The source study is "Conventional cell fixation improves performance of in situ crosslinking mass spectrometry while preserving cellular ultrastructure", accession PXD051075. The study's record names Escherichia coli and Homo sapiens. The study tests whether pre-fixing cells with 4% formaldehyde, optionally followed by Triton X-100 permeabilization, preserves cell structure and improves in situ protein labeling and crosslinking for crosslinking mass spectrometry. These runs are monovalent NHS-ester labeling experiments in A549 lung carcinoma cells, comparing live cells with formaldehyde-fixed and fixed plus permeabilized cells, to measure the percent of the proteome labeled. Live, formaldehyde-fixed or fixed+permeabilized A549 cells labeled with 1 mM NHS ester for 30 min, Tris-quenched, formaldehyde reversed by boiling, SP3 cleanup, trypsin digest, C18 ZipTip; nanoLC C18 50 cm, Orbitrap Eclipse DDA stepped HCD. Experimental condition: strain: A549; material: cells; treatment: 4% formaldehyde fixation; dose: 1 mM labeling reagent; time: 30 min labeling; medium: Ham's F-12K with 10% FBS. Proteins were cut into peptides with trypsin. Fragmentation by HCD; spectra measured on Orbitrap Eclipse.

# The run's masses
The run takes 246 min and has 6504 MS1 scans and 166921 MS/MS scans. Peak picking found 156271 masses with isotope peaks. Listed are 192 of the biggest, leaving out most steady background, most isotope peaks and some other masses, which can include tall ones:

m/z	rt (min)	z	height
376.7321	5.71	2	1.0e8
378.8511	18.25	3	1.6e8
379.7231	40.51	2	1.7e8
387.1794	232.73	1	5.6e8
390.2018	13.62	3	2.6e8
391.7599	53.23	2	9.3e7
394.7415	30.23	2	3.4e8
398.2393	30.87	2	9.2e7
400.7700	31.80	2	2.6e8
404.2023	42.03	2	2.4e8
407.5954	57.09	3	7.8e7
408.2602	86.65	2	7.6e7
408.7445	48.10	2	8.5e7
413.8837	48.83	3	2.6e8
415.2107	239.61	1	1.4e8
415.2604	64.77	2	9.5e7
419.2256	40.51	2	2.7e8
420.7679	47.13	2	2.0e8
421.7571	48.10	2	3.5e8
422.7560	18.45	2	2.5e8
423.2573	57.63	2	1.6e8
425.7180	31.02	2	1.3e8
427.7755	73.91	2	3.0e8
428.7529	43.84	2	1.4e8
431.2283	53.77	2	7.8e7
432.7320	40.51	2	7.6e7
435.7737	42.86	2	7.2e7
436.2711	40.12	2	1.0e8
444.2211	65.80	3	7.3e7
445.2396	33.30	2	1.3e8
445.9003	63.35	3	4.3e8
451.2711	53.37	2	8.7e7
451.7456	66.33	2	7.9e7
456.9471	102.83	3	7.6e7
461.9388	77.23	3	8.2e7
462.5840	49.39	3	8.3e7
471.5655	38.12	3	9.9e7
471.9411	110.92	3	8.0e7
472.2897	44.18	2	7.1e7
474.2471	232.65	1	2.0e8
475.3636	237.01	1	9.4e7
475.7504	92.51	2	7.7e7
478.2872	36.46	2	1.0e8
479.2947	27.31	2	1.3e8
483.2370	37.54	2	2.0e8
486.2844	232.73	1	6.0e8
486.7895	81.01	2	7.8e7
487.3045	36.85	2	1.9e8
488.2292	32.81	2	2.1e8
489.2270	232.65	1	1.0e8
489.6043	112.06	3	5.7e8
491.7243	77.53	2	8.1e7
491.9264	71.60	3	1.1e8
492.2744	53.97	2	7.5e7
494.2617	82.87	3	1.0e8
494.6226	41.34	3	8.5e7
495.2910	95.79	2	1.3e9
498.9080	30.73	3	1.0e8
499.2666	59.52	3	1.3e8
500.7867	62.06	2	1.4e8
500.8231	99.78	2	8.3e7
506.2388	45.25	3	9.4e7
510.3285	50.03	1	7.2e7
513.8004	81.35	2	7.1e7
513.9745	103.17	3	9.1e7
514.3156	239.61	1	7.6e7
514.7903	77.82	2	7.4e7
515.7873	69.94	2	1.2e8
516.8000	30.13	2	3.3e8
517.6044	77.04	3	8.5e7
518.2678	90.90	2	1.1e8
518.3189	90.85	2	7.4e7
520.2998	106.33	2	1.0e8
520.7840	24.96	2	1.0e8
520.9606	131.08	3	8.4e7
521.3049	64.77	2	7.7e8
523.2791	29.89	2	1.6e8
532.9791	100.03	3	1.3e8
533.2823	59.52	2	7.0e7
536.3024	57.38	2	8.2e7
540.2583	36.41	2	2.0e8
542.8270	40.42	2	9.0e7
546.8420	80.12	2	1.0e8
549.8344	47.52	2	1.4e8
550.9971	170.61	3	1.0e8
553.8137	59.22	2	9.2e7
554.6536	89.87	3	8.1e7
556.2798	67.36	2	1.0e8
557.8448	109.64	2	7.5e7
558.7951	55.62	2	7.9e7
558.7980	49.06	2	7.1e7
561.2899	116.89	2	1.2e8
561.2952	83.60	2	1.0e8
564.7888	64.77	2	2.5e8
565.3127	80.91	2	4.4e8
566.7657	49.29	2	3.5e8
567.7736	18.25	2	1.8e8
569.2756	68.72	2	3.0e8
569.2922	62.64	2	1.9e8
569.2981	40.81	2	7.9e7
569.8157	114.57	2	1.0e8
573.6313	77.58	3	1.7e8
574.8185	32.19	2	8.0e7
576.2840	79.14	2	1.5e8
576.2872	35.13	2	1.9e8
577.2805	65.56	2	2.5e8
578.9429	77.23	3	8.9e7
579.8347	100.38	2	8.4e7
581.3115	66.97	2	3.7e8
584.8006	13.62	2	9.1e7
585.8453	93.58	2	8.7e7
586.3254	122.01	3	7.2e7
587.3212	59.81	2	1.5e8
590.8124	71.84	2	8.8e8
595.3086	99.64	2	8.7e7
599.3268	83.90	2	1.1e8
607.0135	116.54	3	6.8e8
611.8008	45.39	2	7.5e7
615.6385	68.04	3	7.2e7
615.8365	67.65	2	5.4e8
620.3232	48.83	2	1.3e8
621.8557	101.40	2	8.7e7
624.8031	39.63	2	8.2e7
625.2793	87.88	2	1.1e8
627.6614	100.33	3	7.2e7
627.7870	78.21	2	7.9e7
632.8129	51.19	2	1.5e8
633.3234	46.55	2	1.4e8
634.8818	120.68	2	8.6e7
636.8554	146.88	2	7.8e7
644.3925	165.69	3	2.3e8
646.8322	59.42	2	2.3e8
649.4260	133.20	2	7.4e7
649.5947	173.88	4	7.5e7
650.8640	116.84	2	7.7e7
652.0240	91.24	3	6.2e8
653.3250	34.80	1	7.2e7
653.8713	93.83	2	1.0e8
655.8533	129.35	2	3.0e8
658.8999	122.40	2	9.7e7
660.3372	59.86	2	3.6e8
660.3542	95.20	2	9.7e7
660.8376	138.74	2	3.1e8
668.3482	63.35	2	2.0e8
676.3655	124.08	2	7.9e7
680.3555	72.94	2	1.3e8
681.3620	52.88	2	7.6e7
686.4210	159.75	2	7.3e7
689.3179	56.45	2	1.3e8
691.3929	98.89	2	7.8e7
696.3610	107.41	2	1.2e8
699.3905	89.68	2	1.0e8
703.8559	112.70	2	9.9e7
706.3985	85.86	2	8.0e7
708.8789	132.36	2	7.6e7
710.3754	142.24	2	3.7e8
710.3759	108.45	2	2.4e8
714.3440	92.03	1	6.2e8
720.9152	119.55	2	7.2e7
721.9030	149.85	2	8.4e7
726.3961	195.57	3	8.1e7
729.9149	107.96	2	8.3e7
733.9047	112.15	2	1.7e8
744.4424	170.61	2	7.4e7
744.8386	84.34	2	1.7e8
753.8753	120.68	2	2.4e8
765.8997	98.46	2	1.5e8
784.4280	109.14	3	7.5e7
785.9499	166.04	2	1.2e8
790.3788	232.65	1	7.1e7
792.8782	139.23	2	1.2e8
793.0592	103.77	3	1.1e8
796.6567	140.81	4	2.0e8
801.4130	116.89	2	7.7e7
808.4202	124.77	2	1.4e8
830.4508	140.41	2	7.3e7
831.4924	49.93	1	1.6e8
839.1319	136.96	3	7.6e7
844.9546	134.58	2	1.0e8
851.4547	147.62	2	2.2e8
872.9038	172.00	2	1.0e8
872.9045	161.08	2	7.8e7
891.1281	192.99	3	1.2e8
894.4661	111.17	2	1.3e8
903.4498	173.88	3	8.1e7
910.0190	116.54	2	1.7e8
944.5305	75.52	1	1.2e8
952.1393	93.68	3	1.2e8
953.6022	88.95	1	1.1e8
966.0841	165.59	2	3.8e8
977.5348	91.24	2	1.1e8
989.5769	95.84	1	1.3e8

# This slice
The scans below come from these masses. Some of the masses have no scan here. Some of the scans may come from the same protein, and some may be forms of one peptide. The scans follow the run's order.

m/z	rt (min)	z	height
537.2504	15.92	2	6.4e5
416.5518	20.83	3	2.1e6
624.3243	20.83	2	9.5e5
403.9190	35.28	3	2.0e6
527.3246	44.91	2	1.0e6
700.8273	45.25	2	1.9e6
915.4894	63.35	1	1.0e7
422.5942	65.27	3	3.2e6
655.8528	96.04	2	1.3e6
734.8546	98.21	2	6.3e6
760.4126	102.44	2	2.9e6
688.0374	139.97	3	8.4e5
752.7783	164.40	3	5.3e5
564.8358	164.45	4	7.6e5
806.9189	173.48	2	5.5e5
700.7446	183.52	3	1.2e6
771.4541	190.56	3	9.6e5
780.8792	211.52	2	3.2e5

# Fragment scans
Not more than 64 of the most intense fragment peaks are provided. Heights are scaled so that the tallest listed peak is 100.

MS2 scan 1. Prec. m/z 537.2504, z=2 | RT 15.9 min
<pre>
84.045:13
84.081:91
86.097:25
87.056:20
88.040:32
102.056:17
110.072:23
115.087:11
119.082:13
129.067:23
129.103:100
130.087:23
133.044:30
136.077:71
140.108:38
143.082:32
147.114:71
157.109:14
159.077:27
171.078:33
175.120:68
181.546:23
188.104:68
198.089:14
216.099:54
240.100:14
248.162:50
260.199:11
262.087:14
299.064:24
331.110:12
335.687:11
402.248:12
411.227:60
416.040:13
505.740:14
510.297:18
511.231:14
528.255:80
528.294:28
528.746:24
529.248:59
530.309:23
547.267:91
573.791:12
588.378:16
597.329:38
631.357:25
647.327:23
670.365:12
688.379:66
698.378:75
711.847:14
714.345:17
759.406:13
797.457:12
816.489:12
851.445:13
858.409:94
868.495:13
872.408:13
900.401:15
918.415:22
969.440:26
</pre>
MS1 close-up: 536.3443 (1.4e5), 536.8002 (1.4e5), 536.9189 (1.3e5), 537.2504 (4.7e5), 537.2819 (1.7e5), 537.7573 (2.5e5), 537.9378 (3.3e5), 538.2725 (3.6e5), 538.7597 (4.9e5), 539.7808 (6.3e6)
Ion assignments: 147.114 y1 +K | 248.162 y2 +T | 411.227 y3 +Y | 510.297 y4 +V | 597.329 y5 +S | 698.378 y6 +T | 858.409 y7 +C(+57.02) | 216.099 b2 +NT | 129.103 y1-H2O | 130.087 y1-NH3 | 198.089 b2-H2O | 87.056 a1 | 188.104 a2 | 528.255 prec-H2O 2+ | 528.746 prec-NH3 2+ | 84.081 immonium K-NH3 | 133.044 immonium C(cam) | 136.077 immonium Y
Rank 1: NTC(+57.02)TSVYTK
Chance of being right: 99%
Source protein: DNA-dependent protein kinase catalytic subunit (PRKDC, P78527)

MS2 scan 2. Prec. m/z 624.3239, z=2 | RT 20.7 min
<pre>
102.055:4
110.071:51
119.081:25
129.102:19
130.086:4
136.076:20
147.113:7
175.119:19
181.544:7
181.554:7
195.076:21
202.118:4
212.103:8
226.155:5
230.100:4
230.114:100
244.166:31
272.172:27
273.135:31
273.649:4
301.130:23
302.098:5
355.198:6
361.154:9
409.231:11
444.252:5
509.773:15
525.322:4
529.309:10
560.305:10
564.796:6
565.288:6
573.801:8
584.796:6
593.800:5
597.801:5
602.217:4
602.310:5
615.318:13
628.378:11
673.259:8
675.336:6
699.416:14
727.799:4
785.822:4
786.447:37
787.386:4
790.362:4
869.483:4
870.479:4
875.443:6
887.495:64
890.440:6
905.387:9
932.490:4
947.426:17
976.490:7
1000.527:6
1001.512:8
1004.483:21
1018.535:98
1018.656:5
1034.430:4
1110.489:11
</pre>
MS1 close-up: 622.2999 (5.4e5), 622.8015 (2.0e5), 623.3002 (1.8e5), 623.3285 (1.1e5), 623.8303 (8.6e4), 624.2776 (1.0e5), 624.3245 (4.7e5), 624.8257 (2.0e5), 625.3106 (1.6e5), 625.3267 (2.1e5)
Ion assignments: 147.113 y1 +K | 244.166 y2 +P | 529.309 y4 +RE | 628.378 y5 +V | 699.416 y6 +A | 786.447 y7 +S | 887.495 y8 +T | 444.252 y8 2+ | 1018.535 y9 +M | 509.773 y9 2+ | 573.801 y10 2+ +Q | 230.114 b2 +TQ | 361.154 b3 +M | 875.443 b8 | 1004.483 b9 +E | 129.102 y1-H2O | 130.086 y1-NH3 | 226.155 y2-H2O | 355.198 y3-H2O | 869.483 y8-H2O | 1000.527 y9-H2O | 1001.512 y9-NH3 | 564.796 y10-H2O 2+ | 565.288 y10-NH3 2+ | 212.103 b2-H2O | 202.118 a2 | 976.490 a9 | 615.318 prec-H2O 2+ | 102.055 immonium E | 870.479 y8-H2O isotope
Rank 1: TQMTSAVREPK
Chance of being right: 99%
Source protein: DNA-dependent protein kinase catalytic subunit (PRKDC, P78527)

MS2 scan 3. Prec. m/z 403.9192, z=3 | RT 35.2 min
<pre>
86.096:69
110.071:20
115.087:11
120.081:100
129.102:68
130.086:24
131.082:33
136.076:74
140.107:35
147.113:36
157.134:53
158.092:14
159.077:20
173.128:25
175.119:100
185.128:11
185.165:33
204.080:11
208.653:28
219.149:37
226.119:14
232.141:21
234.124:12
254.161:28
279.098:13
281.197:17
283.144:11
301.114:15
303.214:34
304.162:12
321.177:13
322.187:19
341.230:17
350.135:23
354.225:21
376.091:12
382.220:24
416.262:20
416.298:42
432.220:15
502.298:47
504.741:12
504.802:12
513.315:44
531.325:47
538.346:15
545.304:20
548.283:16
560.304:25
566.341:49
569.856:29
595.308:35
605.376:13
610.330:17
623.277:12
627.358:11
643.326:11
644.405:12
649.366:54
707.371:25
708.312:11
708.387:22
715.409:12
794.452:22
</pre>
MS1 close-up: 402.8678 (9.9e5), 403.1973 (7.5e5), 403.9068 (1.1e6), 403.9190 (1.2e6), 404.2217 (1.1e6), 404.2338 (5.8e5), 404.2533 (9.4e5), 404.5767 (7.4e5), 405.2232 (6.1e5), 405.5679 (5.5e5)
Ion assignments: 175.119 y1 +R | 303.214 y2 +K | 416.298 y3 +L | 208.653 y3 2+ | 531.325 y4 +D | 644.405 y5 +I | 513.315 y8 2+ +RPQ | 569.856 y9 2+ +I | 185.128 b2 +AI | 341.230 b3 +R | 566.341 b5 +PQ | 794.452 b7 +ID | 158.092 y1-NH3 | 504.802 y8-NH3 2+ | 157.134 a2 | 538.346 a5 | 605.376 prec 2+ | 382.220 int. RPQ | 86.096 immonium L/I
Rank 1: AIRPQIDLKR
Chance of being right: 99%
Source protein: DNA-dependent protein kinase catalytic subunit (PRKDC, P78527)

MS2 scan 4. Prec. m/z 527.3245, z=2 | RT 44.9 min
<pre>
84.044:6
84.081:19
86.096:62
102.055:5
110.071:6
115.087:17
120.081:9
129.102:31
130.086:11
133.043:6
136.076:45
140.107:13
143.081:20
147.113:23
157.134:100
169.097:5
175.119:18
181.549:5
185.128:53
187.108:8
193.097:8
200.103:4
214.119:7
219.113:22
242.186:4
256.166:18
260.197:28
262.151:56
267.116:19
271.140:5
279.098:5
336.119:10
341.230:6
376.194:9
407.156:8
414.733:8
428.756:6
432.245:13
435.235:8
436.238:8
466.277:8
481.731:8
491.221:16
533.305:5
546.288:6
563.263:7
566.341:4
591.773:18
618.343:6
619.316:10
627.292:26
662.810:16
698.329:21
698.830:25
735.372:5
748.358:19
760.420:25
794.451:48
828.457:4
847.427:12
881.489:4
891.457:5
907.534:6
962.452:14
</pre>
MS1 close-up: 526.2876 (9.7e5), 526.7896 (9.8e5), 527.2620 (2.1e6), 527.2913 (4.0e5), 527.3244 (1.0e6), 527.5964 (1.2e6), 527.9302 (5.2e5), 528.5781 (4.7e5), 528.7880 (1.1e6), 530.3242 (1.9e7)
Compared with scan 3, this peptide measures about 156.10 Da lighter. The peaks in common include that scan's b2, b3, b5 and b7. Moved by the same mass: that scan's y2 to 147.113 (y1 here), y3 to 260.197 (y2 here).
Ion assignments: 147.113 y1 +K | 260.197 y2 +L | 185.128 b2 +AI | 341.230 b3 +R | 566.341 b5 +PQ | 794.451 b7 +ID | 907.534 b8 +L | 129.102 y1-H2O | 130.086 y1-NH3 | 242.186 y2-H2O | 157.134 a2 | 84.044 immonium Q-NH3 | 84.081 immonium K-NH3 | 86.096 immonium L/I
Rank 1: AIRPQIDLK
Chance of being right: 98%
Source protein: DNA-dependent protein kinase catalytic subunit (PRKDC, P78527)

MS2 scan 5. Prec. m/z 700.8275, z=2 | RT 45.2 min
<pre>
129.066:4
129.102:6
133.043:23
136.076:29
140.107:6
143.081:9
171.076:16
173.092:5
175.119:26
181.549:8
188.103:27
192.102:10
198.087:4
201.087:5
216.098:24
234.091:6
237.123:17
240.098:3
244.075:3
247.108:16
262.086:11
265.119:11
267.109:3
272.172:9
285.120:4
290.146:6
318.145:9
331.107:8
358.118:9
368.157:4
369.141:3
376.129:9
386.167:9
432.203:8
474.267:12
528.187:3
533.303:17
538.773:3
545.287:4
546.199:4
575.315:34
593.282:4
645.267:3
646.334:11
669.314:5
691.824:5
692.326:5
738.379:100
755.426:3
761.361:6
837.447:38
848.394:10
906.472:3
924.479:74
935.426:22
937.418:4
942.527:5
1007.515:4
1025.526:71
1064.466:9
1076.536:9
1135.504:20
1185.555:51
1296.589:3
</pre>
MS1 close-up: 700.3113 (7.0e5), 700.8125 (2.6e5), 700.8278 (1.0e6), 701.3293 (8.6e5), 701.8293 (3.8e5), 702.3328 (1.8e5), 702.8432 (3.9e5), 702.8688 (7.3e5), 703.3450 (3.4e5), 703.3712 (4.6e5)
Relative to scan 1, the neutral mass is about 327.15 Da heavier. The peaks in common include scan 1's b2. Shifted by that mass: scan 1's y1 to 474.267 (y3 here), y2 to 575.315 (y4 here), y3 to 738.379 (y5 here), y4 to 837.447 (y6 here), y5 to 924.479 (y7 here).
Ion assignments: 175.119 y1 +R | 290.146 y2 +D | 474.267 y3 +K(+56.03) | 575.315 y4 +T | 738.379 y5 +Y | 837.447 y6 +V | 924.479 y7 +S | 1025.526 y8 +T | 1185.555 y9 +C(+57.02) | 593.282 y9 2+ | 216.098 b2 +NT | 376.129 b3 +C(+57.02) | 906.472 y7-H2O | 1007.515 y8-H2O | 198.087 b2-H2O | 358.118 b3-H2O | 546.199 b5-H2O | 645.267 b6-H2O | 188.103 a2 | 691.824 prec-H2O 2+ | 234.091 int. TC(+57.02)-CO | 237.123 int. YT-CO | 244.075 int. TC(+57.02)-H2O | 247.108 int. YT-H2O | 262.086 int. TC(+57.02) | 265.119 int. YT | 133.043 immonium C(cam) | 136.076 immonium Y | 692.326 prec-H2O 2+ isotope
Rank 1: NTC(+57.02)TSVYTK(+56.03)DR
Chance of being right: 90%
Source protein: DNA-dependent protein kinase catalytic subunit (PRKDC, P78527)

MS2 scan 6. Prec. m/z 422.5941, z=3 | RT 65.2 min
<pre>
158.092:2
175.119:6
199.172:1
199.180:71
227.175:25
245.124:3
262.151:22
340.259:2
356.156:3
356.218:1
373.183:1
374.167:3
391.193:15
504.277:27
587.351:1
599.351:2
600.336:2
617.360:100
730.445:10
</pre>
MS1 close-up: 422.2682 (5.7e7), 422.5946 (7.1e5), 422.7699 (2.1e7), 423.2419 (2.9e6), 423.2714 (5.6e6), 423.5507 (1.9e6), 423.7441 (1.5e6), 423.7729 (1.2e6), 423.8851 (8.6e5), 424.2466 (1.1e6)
Ion assignments: 175.119 y1 +R | 587.351 y4 +DLK(+56.03) | 158.092 y1-NH3
Rank 1: AIRPQIDLK(+56.03)R
Chance of being right: 35%
Source protein: DNA-dependent protein kinase catalytic subunit (PRKDC, P78527), if the peptide is right

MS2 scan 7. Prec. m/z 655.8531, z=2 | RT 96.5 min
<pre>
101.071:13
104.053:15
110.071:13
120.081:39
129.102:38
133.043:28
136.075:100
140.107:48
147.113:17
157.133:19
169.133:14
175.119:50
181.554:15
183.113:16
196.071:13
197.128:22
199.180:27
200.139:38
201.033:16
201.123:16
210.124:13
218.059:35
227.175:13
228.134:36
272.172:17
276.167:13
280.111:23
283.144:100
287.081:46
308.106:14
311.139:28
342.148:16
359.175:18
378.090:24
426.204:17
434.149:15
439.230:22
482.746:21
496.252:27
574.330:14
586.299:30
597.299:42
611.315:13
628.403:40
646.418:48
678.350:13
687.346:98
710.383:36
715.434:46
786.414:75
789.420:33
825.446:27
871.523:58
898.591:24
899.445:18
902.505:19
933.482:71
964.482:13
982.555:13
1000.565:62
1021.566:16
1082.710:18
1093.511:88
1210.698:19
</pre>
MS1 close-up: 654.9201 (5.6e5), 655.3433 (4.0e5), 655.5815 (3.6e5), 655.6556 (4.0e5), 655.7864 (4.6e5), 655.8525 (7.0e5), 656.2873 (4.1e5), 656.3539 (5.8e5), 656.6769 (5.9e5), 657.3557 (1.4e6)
Ion assignments: 147.113 y1 +K | 628.403 y5 | 715.434 y6 +S | 871.523 y8 +GV | 1000.565 y9 +E | 311.139 b2 +YF | 964.482 b8 | 482.746 b8 2+ | 129.102 y1-H2O | 982.555 y9-H2O | 283.144 a2 | 120.081 immonium F | 136.075 immonium Y
Rank 1: YFEGVSPK(+56.03)SLK
Chance of being right: 90%
Source protein: DNA-dependent protein kinase catalytic subunit (PRKDC, P78527)

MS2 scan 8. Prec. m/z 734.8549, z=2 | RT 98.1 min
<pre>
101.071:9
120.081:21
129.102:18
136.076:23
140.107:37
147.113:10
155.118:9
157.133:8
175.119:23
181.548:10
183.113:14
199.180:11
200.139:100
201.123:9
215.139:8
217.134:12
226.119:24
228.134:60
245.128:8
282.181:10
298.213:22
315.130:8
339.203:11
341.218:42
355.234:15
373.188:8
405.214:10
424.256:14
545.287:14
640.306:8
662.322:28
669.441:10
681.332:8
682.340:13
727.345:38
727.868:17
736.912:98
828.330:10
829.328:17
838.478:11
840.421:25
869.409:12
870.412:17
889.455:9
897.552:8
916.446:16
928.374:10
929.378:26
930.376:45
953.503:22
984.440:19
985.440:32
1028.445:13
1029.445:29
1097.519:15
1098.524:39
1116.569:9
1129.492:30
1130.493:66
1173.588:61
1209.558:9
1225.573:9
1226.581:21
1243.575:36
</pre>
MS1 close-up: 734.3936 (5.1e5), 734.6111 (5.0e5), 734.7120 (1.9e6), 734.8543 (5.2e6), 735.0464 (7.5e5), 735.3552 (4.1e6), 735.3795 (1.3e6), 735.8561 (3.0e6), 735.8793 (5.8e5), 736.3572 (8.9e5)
Ion assignments: 147.113 y1 +K | 928.374 y8 | 228.134 b2 +NL | 341.218 b3 +L | 129.102 y1-H2O | 424.256 b4-H2O | 200.139 a2
Rank 1: NLLTVTSSDEMMK
Chance of being right: 90%
Source protein: DNA-dependent protein kinase catalytic subunit (PRKDC, P78527)
Looks chimeric with: FPQLDSTSFANSR, 2+, precursor 735.35. Ions: 175.119 y1 | 245.128 b2 | 373.188 b3 | 681.332 y6 | 869.409 y8 | 984.440 y9 | 1097.519 y10 | 1225.573 y11

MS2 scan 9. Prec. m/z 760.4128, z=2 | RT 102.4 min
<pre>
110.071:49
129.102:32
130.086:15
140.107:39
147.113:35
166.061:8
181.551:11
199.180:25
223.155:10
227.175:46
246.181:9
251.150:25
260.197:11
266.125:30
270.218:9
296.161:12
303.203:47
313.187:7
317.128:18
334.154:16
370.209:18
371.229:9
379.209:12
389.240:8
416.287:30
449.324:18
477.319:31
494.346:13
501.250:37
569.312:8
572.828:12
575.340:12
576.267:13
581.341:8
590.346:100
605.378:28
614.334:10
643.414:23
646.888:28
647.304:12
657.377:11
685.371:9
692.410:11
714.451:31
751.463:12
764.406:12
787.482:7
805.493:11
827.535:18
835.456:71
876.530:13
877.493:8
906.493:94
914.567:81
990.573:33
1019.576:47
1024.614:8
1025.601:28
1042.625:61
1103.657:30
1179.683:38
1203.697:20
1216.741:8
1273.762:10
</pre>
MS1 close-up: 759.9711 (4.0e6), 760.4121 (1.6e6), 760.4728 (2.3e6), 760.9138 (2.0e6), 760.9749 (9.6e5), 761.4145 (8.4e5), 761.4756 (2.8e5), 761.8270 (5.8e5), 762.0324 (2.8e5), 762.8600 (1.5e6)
Ion assignments: 147.113 y1 +K | 260.197 y2 +I | 389.240 y3 +E | 575.340 y5 +SV | 835.456 y7 +PY | 906.493 y8 +A | 1019.576 y9 +I | 1203.697 y10 +K(+56.03) | 317.128 b3 +MGQ | 501.250 b4 +K(+56.03) | 614.334 b5 +I | 685.371 b6 +A | 129.102 y1-H2O | 130.086 y1-NH3 | 371.229 y3-H2O | 657.377 y11-H2O 2+ | 764.406 b7-H2O | 370.209 int. GQK(+56.03) | 576.267 int. PYSVE
Rank 1: MGQK(+56.03)IAPYSVEIK
Chance of being right: 90%
Source protein: DNA-dependent protein kinase catalytic subunit (PRKDC, P78527)

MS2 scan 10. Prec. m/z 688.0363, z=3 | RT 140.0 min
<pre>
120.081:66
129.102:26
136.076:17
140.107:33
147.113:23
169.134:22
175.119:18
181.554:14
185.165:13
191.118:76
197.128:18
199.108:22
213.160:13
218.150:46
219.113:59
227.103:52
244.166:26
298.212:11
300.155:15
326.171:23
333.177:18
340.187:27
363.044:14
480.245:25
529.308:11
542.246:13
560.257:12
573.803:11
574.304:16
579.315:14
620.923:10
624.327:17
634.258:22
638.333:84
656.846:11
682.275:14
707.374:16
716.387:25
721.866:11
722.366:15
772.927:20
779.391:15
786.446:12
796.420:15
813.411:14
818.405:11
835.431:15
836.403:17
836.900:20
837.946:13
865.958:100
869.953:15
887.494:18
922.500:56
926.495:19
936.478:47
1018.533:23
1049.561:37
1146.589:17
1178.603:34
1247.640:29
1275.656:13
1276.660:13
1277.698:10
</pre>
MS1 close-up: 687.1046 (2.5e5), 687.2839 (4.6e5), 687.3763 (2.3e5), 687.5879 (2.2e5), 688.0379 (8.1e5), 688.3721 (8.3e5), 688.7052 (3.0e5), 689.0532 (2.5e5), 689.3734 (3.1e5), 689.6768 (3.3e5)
Relative to scan 2, the neutral mass is about 814.45 Da heavier. Recurring here: that scan's y1, y2, y4, y7, y8, y9 and y10 2+.
Ion assignments: 147.113 y1 +K | 244.166 y2 +P | 529.308 y4 +RE | 786.446 y7 +SAV | 887.494 y8 +T | 1018.533 y9 +M | 1146.589 y10 +Q | 573.803 y10 2+ | 1247.640 y11 +T | 624.327 y11 2+ | 716.387 y12 2+ +K(+56.03) | 772.927 y13 2+ +L | 865.958 y15 2+ +GE | 922.500 y16 2+ +L | 219.113 b2 +AF | 1276.660 b11 | 129.102 y1-H2O | 707.374 y12-H2O 2+ | 191.118 a2 | 199.108 int. EP-CO | 227.103 int. EP | 298.212 int. LK(+56.03) | 300.155 int. LGE | 120.081 immonium F
Rank 1: AFLGELK(+56.03)TQMTSAVREPK
Chance of being right: 90%
Source protein: DNA-dependent protein kinase catalytic subunit (PRKDC, P78527)

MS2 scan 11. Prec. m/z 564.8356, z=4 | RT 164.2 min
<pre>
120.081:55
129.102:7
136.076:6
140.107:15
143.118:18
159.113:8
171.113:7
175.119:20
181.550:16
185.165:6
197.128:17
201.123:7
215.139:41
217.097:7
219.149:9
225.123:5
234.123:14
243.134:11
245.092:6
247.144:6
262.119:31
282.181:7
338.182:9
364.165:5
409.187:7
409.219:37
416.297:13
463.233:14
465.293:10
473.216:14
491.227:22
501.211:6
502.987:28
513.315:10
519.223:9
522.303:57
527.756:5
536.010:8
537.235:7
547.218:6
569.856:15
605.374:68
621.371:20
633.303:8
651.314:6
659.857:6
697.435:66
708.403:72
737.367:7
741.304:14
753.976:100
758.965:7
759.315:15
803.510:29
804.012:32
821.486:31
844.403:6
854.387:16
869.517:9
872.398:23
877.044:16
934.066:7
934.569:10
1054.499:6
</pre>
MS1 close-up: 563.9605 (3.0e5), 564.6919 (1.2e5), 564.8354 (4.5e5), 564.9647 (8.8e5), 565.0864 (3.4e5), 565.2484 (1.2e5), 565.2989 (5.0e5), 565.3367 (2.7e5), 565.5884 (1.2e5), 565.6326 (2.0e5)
Against scan 3, this peptide measures about 1046.58 Da heavier. Shared peaks include that scan's y1, y3, y8 2+ and y9 2+.
Ion assignments: 175.119 y1 +R | 416.297 y3 +LK | 869.517 y7 | 513.315 y8 2+ +R | 569.856 y9 2+ +I | 605.374 y10 2+ +A | 697.435 y11 2+ +K(+56.03) | 465.293 y11 3+ | 753.976 y12 2+ +L | 502.987 y12 3+ | 803.510 y13 2+ +V | 536.010 y13 3+ | 877.044 y14 2+ +F | 934.066 y15 2+ +N | 243.134 b2 +EI | 651.314 b5 +FNF | 225.123 b2-H2O | 633.303 b5-H2O | 215.139 a2 | 219.149 int. FV-CO | 234.123 int. FN-CO | 247.144 int. FV | 262.119 int. FN | 409.187 int. FNF | 120.081 immonium F | 804.012 y13 2+ isotope | 934.569 y15 2+ isotope
Rank 1: EIFNFVLK(+56.03)AIRPQIDLKR
Chance of being right: 90%
Source protein: DNA-dependent protein kinase catalytic subunit (PRKDC, P78527)

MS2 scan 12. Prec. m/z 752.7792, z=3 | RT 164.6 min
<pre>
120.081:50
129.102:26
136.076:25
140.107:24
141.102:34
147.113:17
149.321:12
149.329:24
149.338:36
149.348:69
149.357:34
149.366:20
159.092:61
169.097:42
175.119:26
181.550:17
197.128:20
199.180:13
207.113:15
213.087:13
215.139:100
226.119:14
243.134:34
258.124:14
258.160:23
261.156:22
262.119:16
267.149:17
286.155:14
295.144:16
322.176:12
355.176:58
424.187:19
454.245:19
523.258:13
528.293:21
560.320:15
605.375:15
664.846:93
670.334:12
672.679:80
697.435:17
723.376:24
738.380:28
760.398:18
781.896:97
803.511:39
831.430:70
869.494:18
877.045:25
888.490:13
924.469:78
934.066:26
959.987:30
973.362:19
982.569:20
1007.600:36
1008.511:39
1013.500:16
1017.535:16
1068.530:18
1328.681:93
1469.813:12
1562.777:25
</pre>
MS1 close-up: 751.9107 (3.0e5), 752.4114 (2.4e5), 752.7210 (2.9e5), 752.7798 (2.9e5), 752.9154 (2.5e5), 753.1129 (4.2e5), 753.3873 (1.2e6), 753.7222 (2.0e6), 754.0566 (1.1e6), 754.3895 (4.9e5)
Ion assignments: 175.119 y1 +R | 605.375 y10 2+ | 697.435 y11 2+ +K(+56.03) | 803.511 y13 2+ +VL | 877.045 y14 2+ +F | 934.066 y15 2+ +N | 1007.600 y16 2+ +F | 243.134 b2 +EI | 215.139 a2 | 120.081 immonium F
Rank 1: EIFNFVLK(+56.03)AIRPQIDLKR
Chance of being right: 35%
Source protein: DNA-dependent protein kinase catalytic subunit (PRKDC, P78527), if the peptide is right

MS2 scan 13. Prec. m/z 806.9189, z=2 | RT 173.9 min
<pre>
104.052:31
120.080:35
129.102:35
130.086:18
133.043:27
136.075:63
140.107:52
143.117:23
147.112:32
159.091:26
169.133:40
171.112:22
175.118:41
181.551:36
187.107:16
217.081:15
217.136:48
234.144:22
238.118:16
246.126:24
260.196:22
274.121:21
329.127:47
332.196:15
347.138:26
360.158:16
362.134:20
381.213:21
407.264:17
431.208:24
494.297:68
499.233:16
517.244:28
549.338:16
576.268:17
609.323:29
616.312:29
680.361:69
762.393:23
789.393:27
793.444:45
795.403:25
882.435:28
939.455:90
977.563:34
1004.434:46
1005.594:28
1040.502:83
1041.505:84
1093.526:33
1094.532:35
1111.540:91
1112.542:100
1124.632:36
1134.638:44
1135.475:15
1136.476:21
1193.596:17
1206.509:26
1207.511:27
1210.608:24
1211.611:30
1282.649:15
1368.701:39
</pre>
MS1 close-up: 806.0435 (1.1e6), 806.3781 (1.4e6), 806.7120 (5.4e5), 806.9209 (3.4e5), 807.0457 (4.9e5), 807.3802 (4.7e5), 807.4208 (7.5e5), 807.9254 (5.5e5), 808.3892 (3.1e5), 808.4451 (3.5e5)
Ion assignments: 147.112 y1 +K | 234.144 y2 +S | 381.213 y3 +F | 494.297 y4 +L | 680.361 y6 +GE | 793.444 y7 +I | 977.563 y8 +K(+56.03) | 1124.632 y9 +F | 1368.701 y11 +DE | 360.158 b3 +LMD | 129.102 y1-H2O | 130.086 y1-NH3 | 217.136 a2 | 576.268 int. DEFK(+56.03) | 104.052 immonium M | 120.080 immonium F
Rank 1: LMDEFK(+56.03)IGELFSK
Chance of being right: 90%
Source protein: DNA-dependent protein kinase catalytic subunit (PRKDC, P78527)

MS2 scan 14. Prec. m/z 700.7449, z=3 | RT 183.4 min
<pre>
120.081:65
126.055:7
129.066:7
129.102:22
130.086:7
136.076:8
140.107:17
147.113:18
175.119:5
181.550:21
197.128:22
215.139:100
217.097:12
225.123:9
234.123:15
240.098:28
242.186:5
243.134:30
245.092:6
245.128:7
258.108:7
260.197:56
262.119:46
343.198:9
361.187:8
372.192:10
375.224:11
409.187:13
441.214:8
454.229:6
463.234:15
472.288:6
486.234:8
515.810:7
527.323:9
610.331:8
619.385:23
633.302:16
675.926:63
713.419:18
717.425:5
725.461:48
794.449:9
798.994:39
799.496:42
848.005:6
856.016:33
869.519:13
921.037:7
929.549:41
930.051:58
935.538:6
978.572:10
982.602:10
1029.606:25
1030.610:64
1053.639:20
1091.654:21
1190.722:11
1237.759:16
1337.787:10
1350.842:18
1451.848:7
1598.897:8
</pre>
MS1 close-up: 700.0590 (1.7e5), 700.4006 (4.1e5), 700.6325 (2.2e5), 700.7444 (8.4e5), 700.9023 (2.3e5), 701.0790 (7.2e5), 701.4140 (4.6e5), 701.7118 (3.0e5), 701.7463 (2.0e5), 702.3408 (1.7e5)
Against scan 11, this peptide measures about 156.10 Da lighter. Shared peaks include that scan's b2. Shifted by that mass, divided by the ion's charge: that scan's y3 to 260.197 (y2 here), y7 to 713.419 (y6 here), y10 2+ to 527.323 (y9 2+ here), y11 2+ to 619.385 (y10 2+ here), y12 2+ to 675.926 (y11 2+ here).
Ion assignments: 147.113 y1 +K | 260.197 y2 +L | 375.224 y3 +D | 713.419 y6 +PQI | 869.519 y7 +R | 982.602 y8 +I | 1053.639 y9 +A | 527.323 y9 2+ | 1237.759 y10 +K(+56.03) | 619.385 y10 2+ | 1350.842 y11 +L | 675.926 y11 2+ | 725.461 y12 2+ +V | 798.994 y13 2+ +F | 856.016 y14 2+ +N | 929.549 y15 2+ +F | 243.134 b2 +EI | 129.102 y1-H2O | 130.086 y1-NH3 | 242.186 y2-H2O | 225.123 b2-H2O | 372.192 b3-H2O | 486.234 b4-H2O | 633.302 b5-H2O | 215.139 a2 | 234.123 int. FN-CO | 262.119 int. FN | 361.187 int. NFV | 409.187 int. FNF | 454.229 int. PQID | 120.081 immonium F | 799.496 y13 2+ isotope | 930.051 y15 2+ isotope
Rank 1: EIFNFVLK(+56.03)AIRPQIDLK
Chance of being right: 90%
Source protein: DNA-dependent protein kinase catalytic subunit (PRKDC, P78527)

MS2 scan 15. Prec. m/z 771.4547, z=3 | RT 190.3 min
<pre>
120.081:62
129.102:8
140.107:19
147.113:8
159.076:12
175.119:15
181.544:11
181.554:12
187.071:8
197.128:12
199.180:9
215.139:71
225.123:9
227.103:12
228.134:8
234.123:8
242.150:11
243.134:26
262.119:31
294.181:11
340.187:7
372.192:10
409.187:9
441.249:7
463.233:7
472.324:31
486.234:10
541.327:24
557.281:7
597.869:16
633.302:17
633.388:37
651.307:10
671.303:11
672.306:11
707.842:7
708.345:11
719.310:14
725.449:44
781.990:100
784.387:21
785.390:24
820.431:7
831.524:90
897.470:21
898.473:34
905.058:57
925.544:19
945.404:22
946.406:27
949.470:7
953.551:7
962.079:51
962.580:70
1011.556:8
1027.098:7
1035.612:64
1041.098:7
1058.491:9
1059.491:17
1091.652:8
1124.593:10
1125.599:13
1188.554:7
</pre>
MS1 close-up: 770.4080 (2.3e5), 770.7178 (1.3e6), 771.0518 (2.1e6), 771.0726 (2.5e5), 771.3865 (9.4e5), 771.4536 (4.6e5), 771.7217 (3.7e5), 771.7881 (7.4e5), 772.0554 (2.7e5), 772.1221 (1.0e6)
Relative to scan 11, this peptide measures about 56.03 Da heavier. Recurring here: that scan's b2, b5 and y1. Shifted by that mass, divided by the ion's charge: that scan's y3 to 472.324, y7 to 925.544, y8 2+ to 541.327, y9 2+ to 597.869, y10 2+ to 633.388.
Ion assignments: 175.119 y1 +R | 472.324 y3 +LK(+56.03) | 294.181 y4 2+ +D | 925.544 y7 +PQI | 541.327 y8 2+ +R | 597.869 y9 2+ +I | 633.388 y10 2+ +A | 725.449 y11 2+ +K(+56.03) | 781.990 y12 2+ +L | 831.524 y13 2+ +V | 905.058 y14 2+ +F | 962.079 y15 2+ +N | 1035.612 y16 2+ +F | 243.134 b2 +EI | 651.307 b5 +FNF | 1027.098 y16-NH3 2+ | 225.123 b2-H2O | 372.192 b3-H2O | 486.234 b4-H2O | 633.302 b5-H2O | 215.139 a2 | 234.123 int. FN-CO | 242.150 int. QI | 262.119 int. FN | 409.187 int. FNF | 120.081 immonium F | 962.580 y15 2+ isotope
Rank 1: EIFNFVLK(+56.03)AIRPQIDLK(+56.03)R
Chance of being right: 90%
Source protein: DNA-dependent protein kinase catalytic subunit (PRKDC, P78527)

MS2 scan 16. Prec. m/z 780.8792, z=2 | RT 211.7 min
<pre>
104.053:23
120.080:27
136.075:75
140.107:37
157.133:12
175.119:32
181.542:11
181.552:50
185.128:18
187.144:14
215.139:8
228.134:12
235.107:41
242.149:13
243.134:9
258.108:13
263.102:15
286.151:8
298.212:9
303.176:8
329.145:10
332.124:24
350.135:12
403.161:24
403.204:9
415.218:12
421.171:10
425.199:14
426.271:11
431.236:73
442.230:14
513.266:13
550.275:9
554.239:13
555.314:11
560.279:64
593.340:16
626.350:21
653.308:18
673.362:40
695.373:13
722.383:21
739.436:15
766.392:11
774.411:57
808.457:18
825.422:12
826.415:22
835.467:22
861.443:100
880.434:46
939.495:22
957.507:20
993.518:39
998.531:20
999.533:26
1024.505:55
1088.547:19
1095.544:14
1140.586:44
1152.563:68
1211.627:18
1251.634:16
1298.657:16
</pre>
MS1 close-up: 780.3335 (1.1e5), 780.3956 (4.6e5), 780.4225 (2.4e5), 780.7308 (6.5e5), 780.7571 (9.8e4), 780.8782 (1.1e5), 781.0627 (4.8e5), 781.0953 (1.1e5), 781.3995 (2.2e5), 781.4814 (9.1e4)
Ion assignments: 175.119 y1 +R | 425.199 y3 +FC | 554.239 y4 +E | 653.308 y5 +V | 766.392 y6 +L | 880.434 y7 +N | 993.518 y8 +I | 1140.586 y9 +F | 1211.627 y10 +A | 1298.657 y11 +S | 263.102 b2 +DF | 350.135 b3 +S | 421.171 b4 +A | 332.124 b3-H2O | 403.161 b4-H2O | 235.107 a2 | 120.080 immonium F
Rank 1: DFSAFINLVEFCR
Chance of being right: 99%
Source protein: DNA-dependent protein kinase catalytic subunit (PRKDC, P78527)

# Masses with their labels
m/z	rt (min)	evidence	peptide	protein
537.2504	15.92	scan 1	NTC(+57.02)TSVYTK	PRKDC
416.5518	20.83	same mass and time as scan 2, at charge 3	TQMTSAVREPK	PRKDC
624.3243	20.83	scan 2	TQMTSAVREPK	PRKDC
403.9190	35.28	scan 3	AIRPQIDLKR	PRKDC
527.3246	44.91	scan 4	AIRPQIDLK	PRKDC
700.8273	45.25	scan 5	NTC(+57.02)TSVYTK(+56.03)DR	PRKDC
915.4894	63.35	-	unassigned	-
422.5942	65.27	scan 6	AIRPQIDLK(+56.03)R (only a guess)	PRKDC, if the peptide is right
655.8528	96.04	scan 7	YFEGVSPK(+56.03)SLK	PRKDC
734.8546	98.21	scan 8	NLLTVTSSDEMMK	PRKDC
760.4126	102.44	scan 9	MGQK(+56.03)IAPYSVEIK	PRKDC
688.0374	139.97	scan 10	AFLGELK(+56.03)TQMTSAVREPK	PRKDC
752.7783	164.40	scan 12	EIFNFVLK(+56.03)AIRPQIDLKR (only a guess)	PRKDC, if the peptide is right
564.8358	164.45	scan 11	EIFNFVLK(+56.03)AIRPQIDLKR	PRKDC
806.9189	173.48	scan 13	LMDEFK(+56.03)IGELFSK	PRKDC
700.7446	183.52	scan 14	EIFNFVLK(+56.03)AIRPQIDLK	PRKDC
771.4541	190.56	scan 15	EIFNFVLK(+56.03)AIRPQIDLK(+56.03)R	PRKDC
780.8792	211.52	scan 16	DFSAFINLVEFCR	PRKDC

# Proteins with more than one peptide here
- Scans 1, 2, 3, 4, 5, 7, 8, 9, 10, 11, 13, 14, 15 and 16: 13 peptides of DNA-dependent protein kinase catalytic subunit (PRKDC, P78527). These scans cover residues 96-119, 143-155, 199-216, 247-264, 619-631, 682-692 and 869-881 of its 4128 residues. Scans 6 and 12 may belong here too.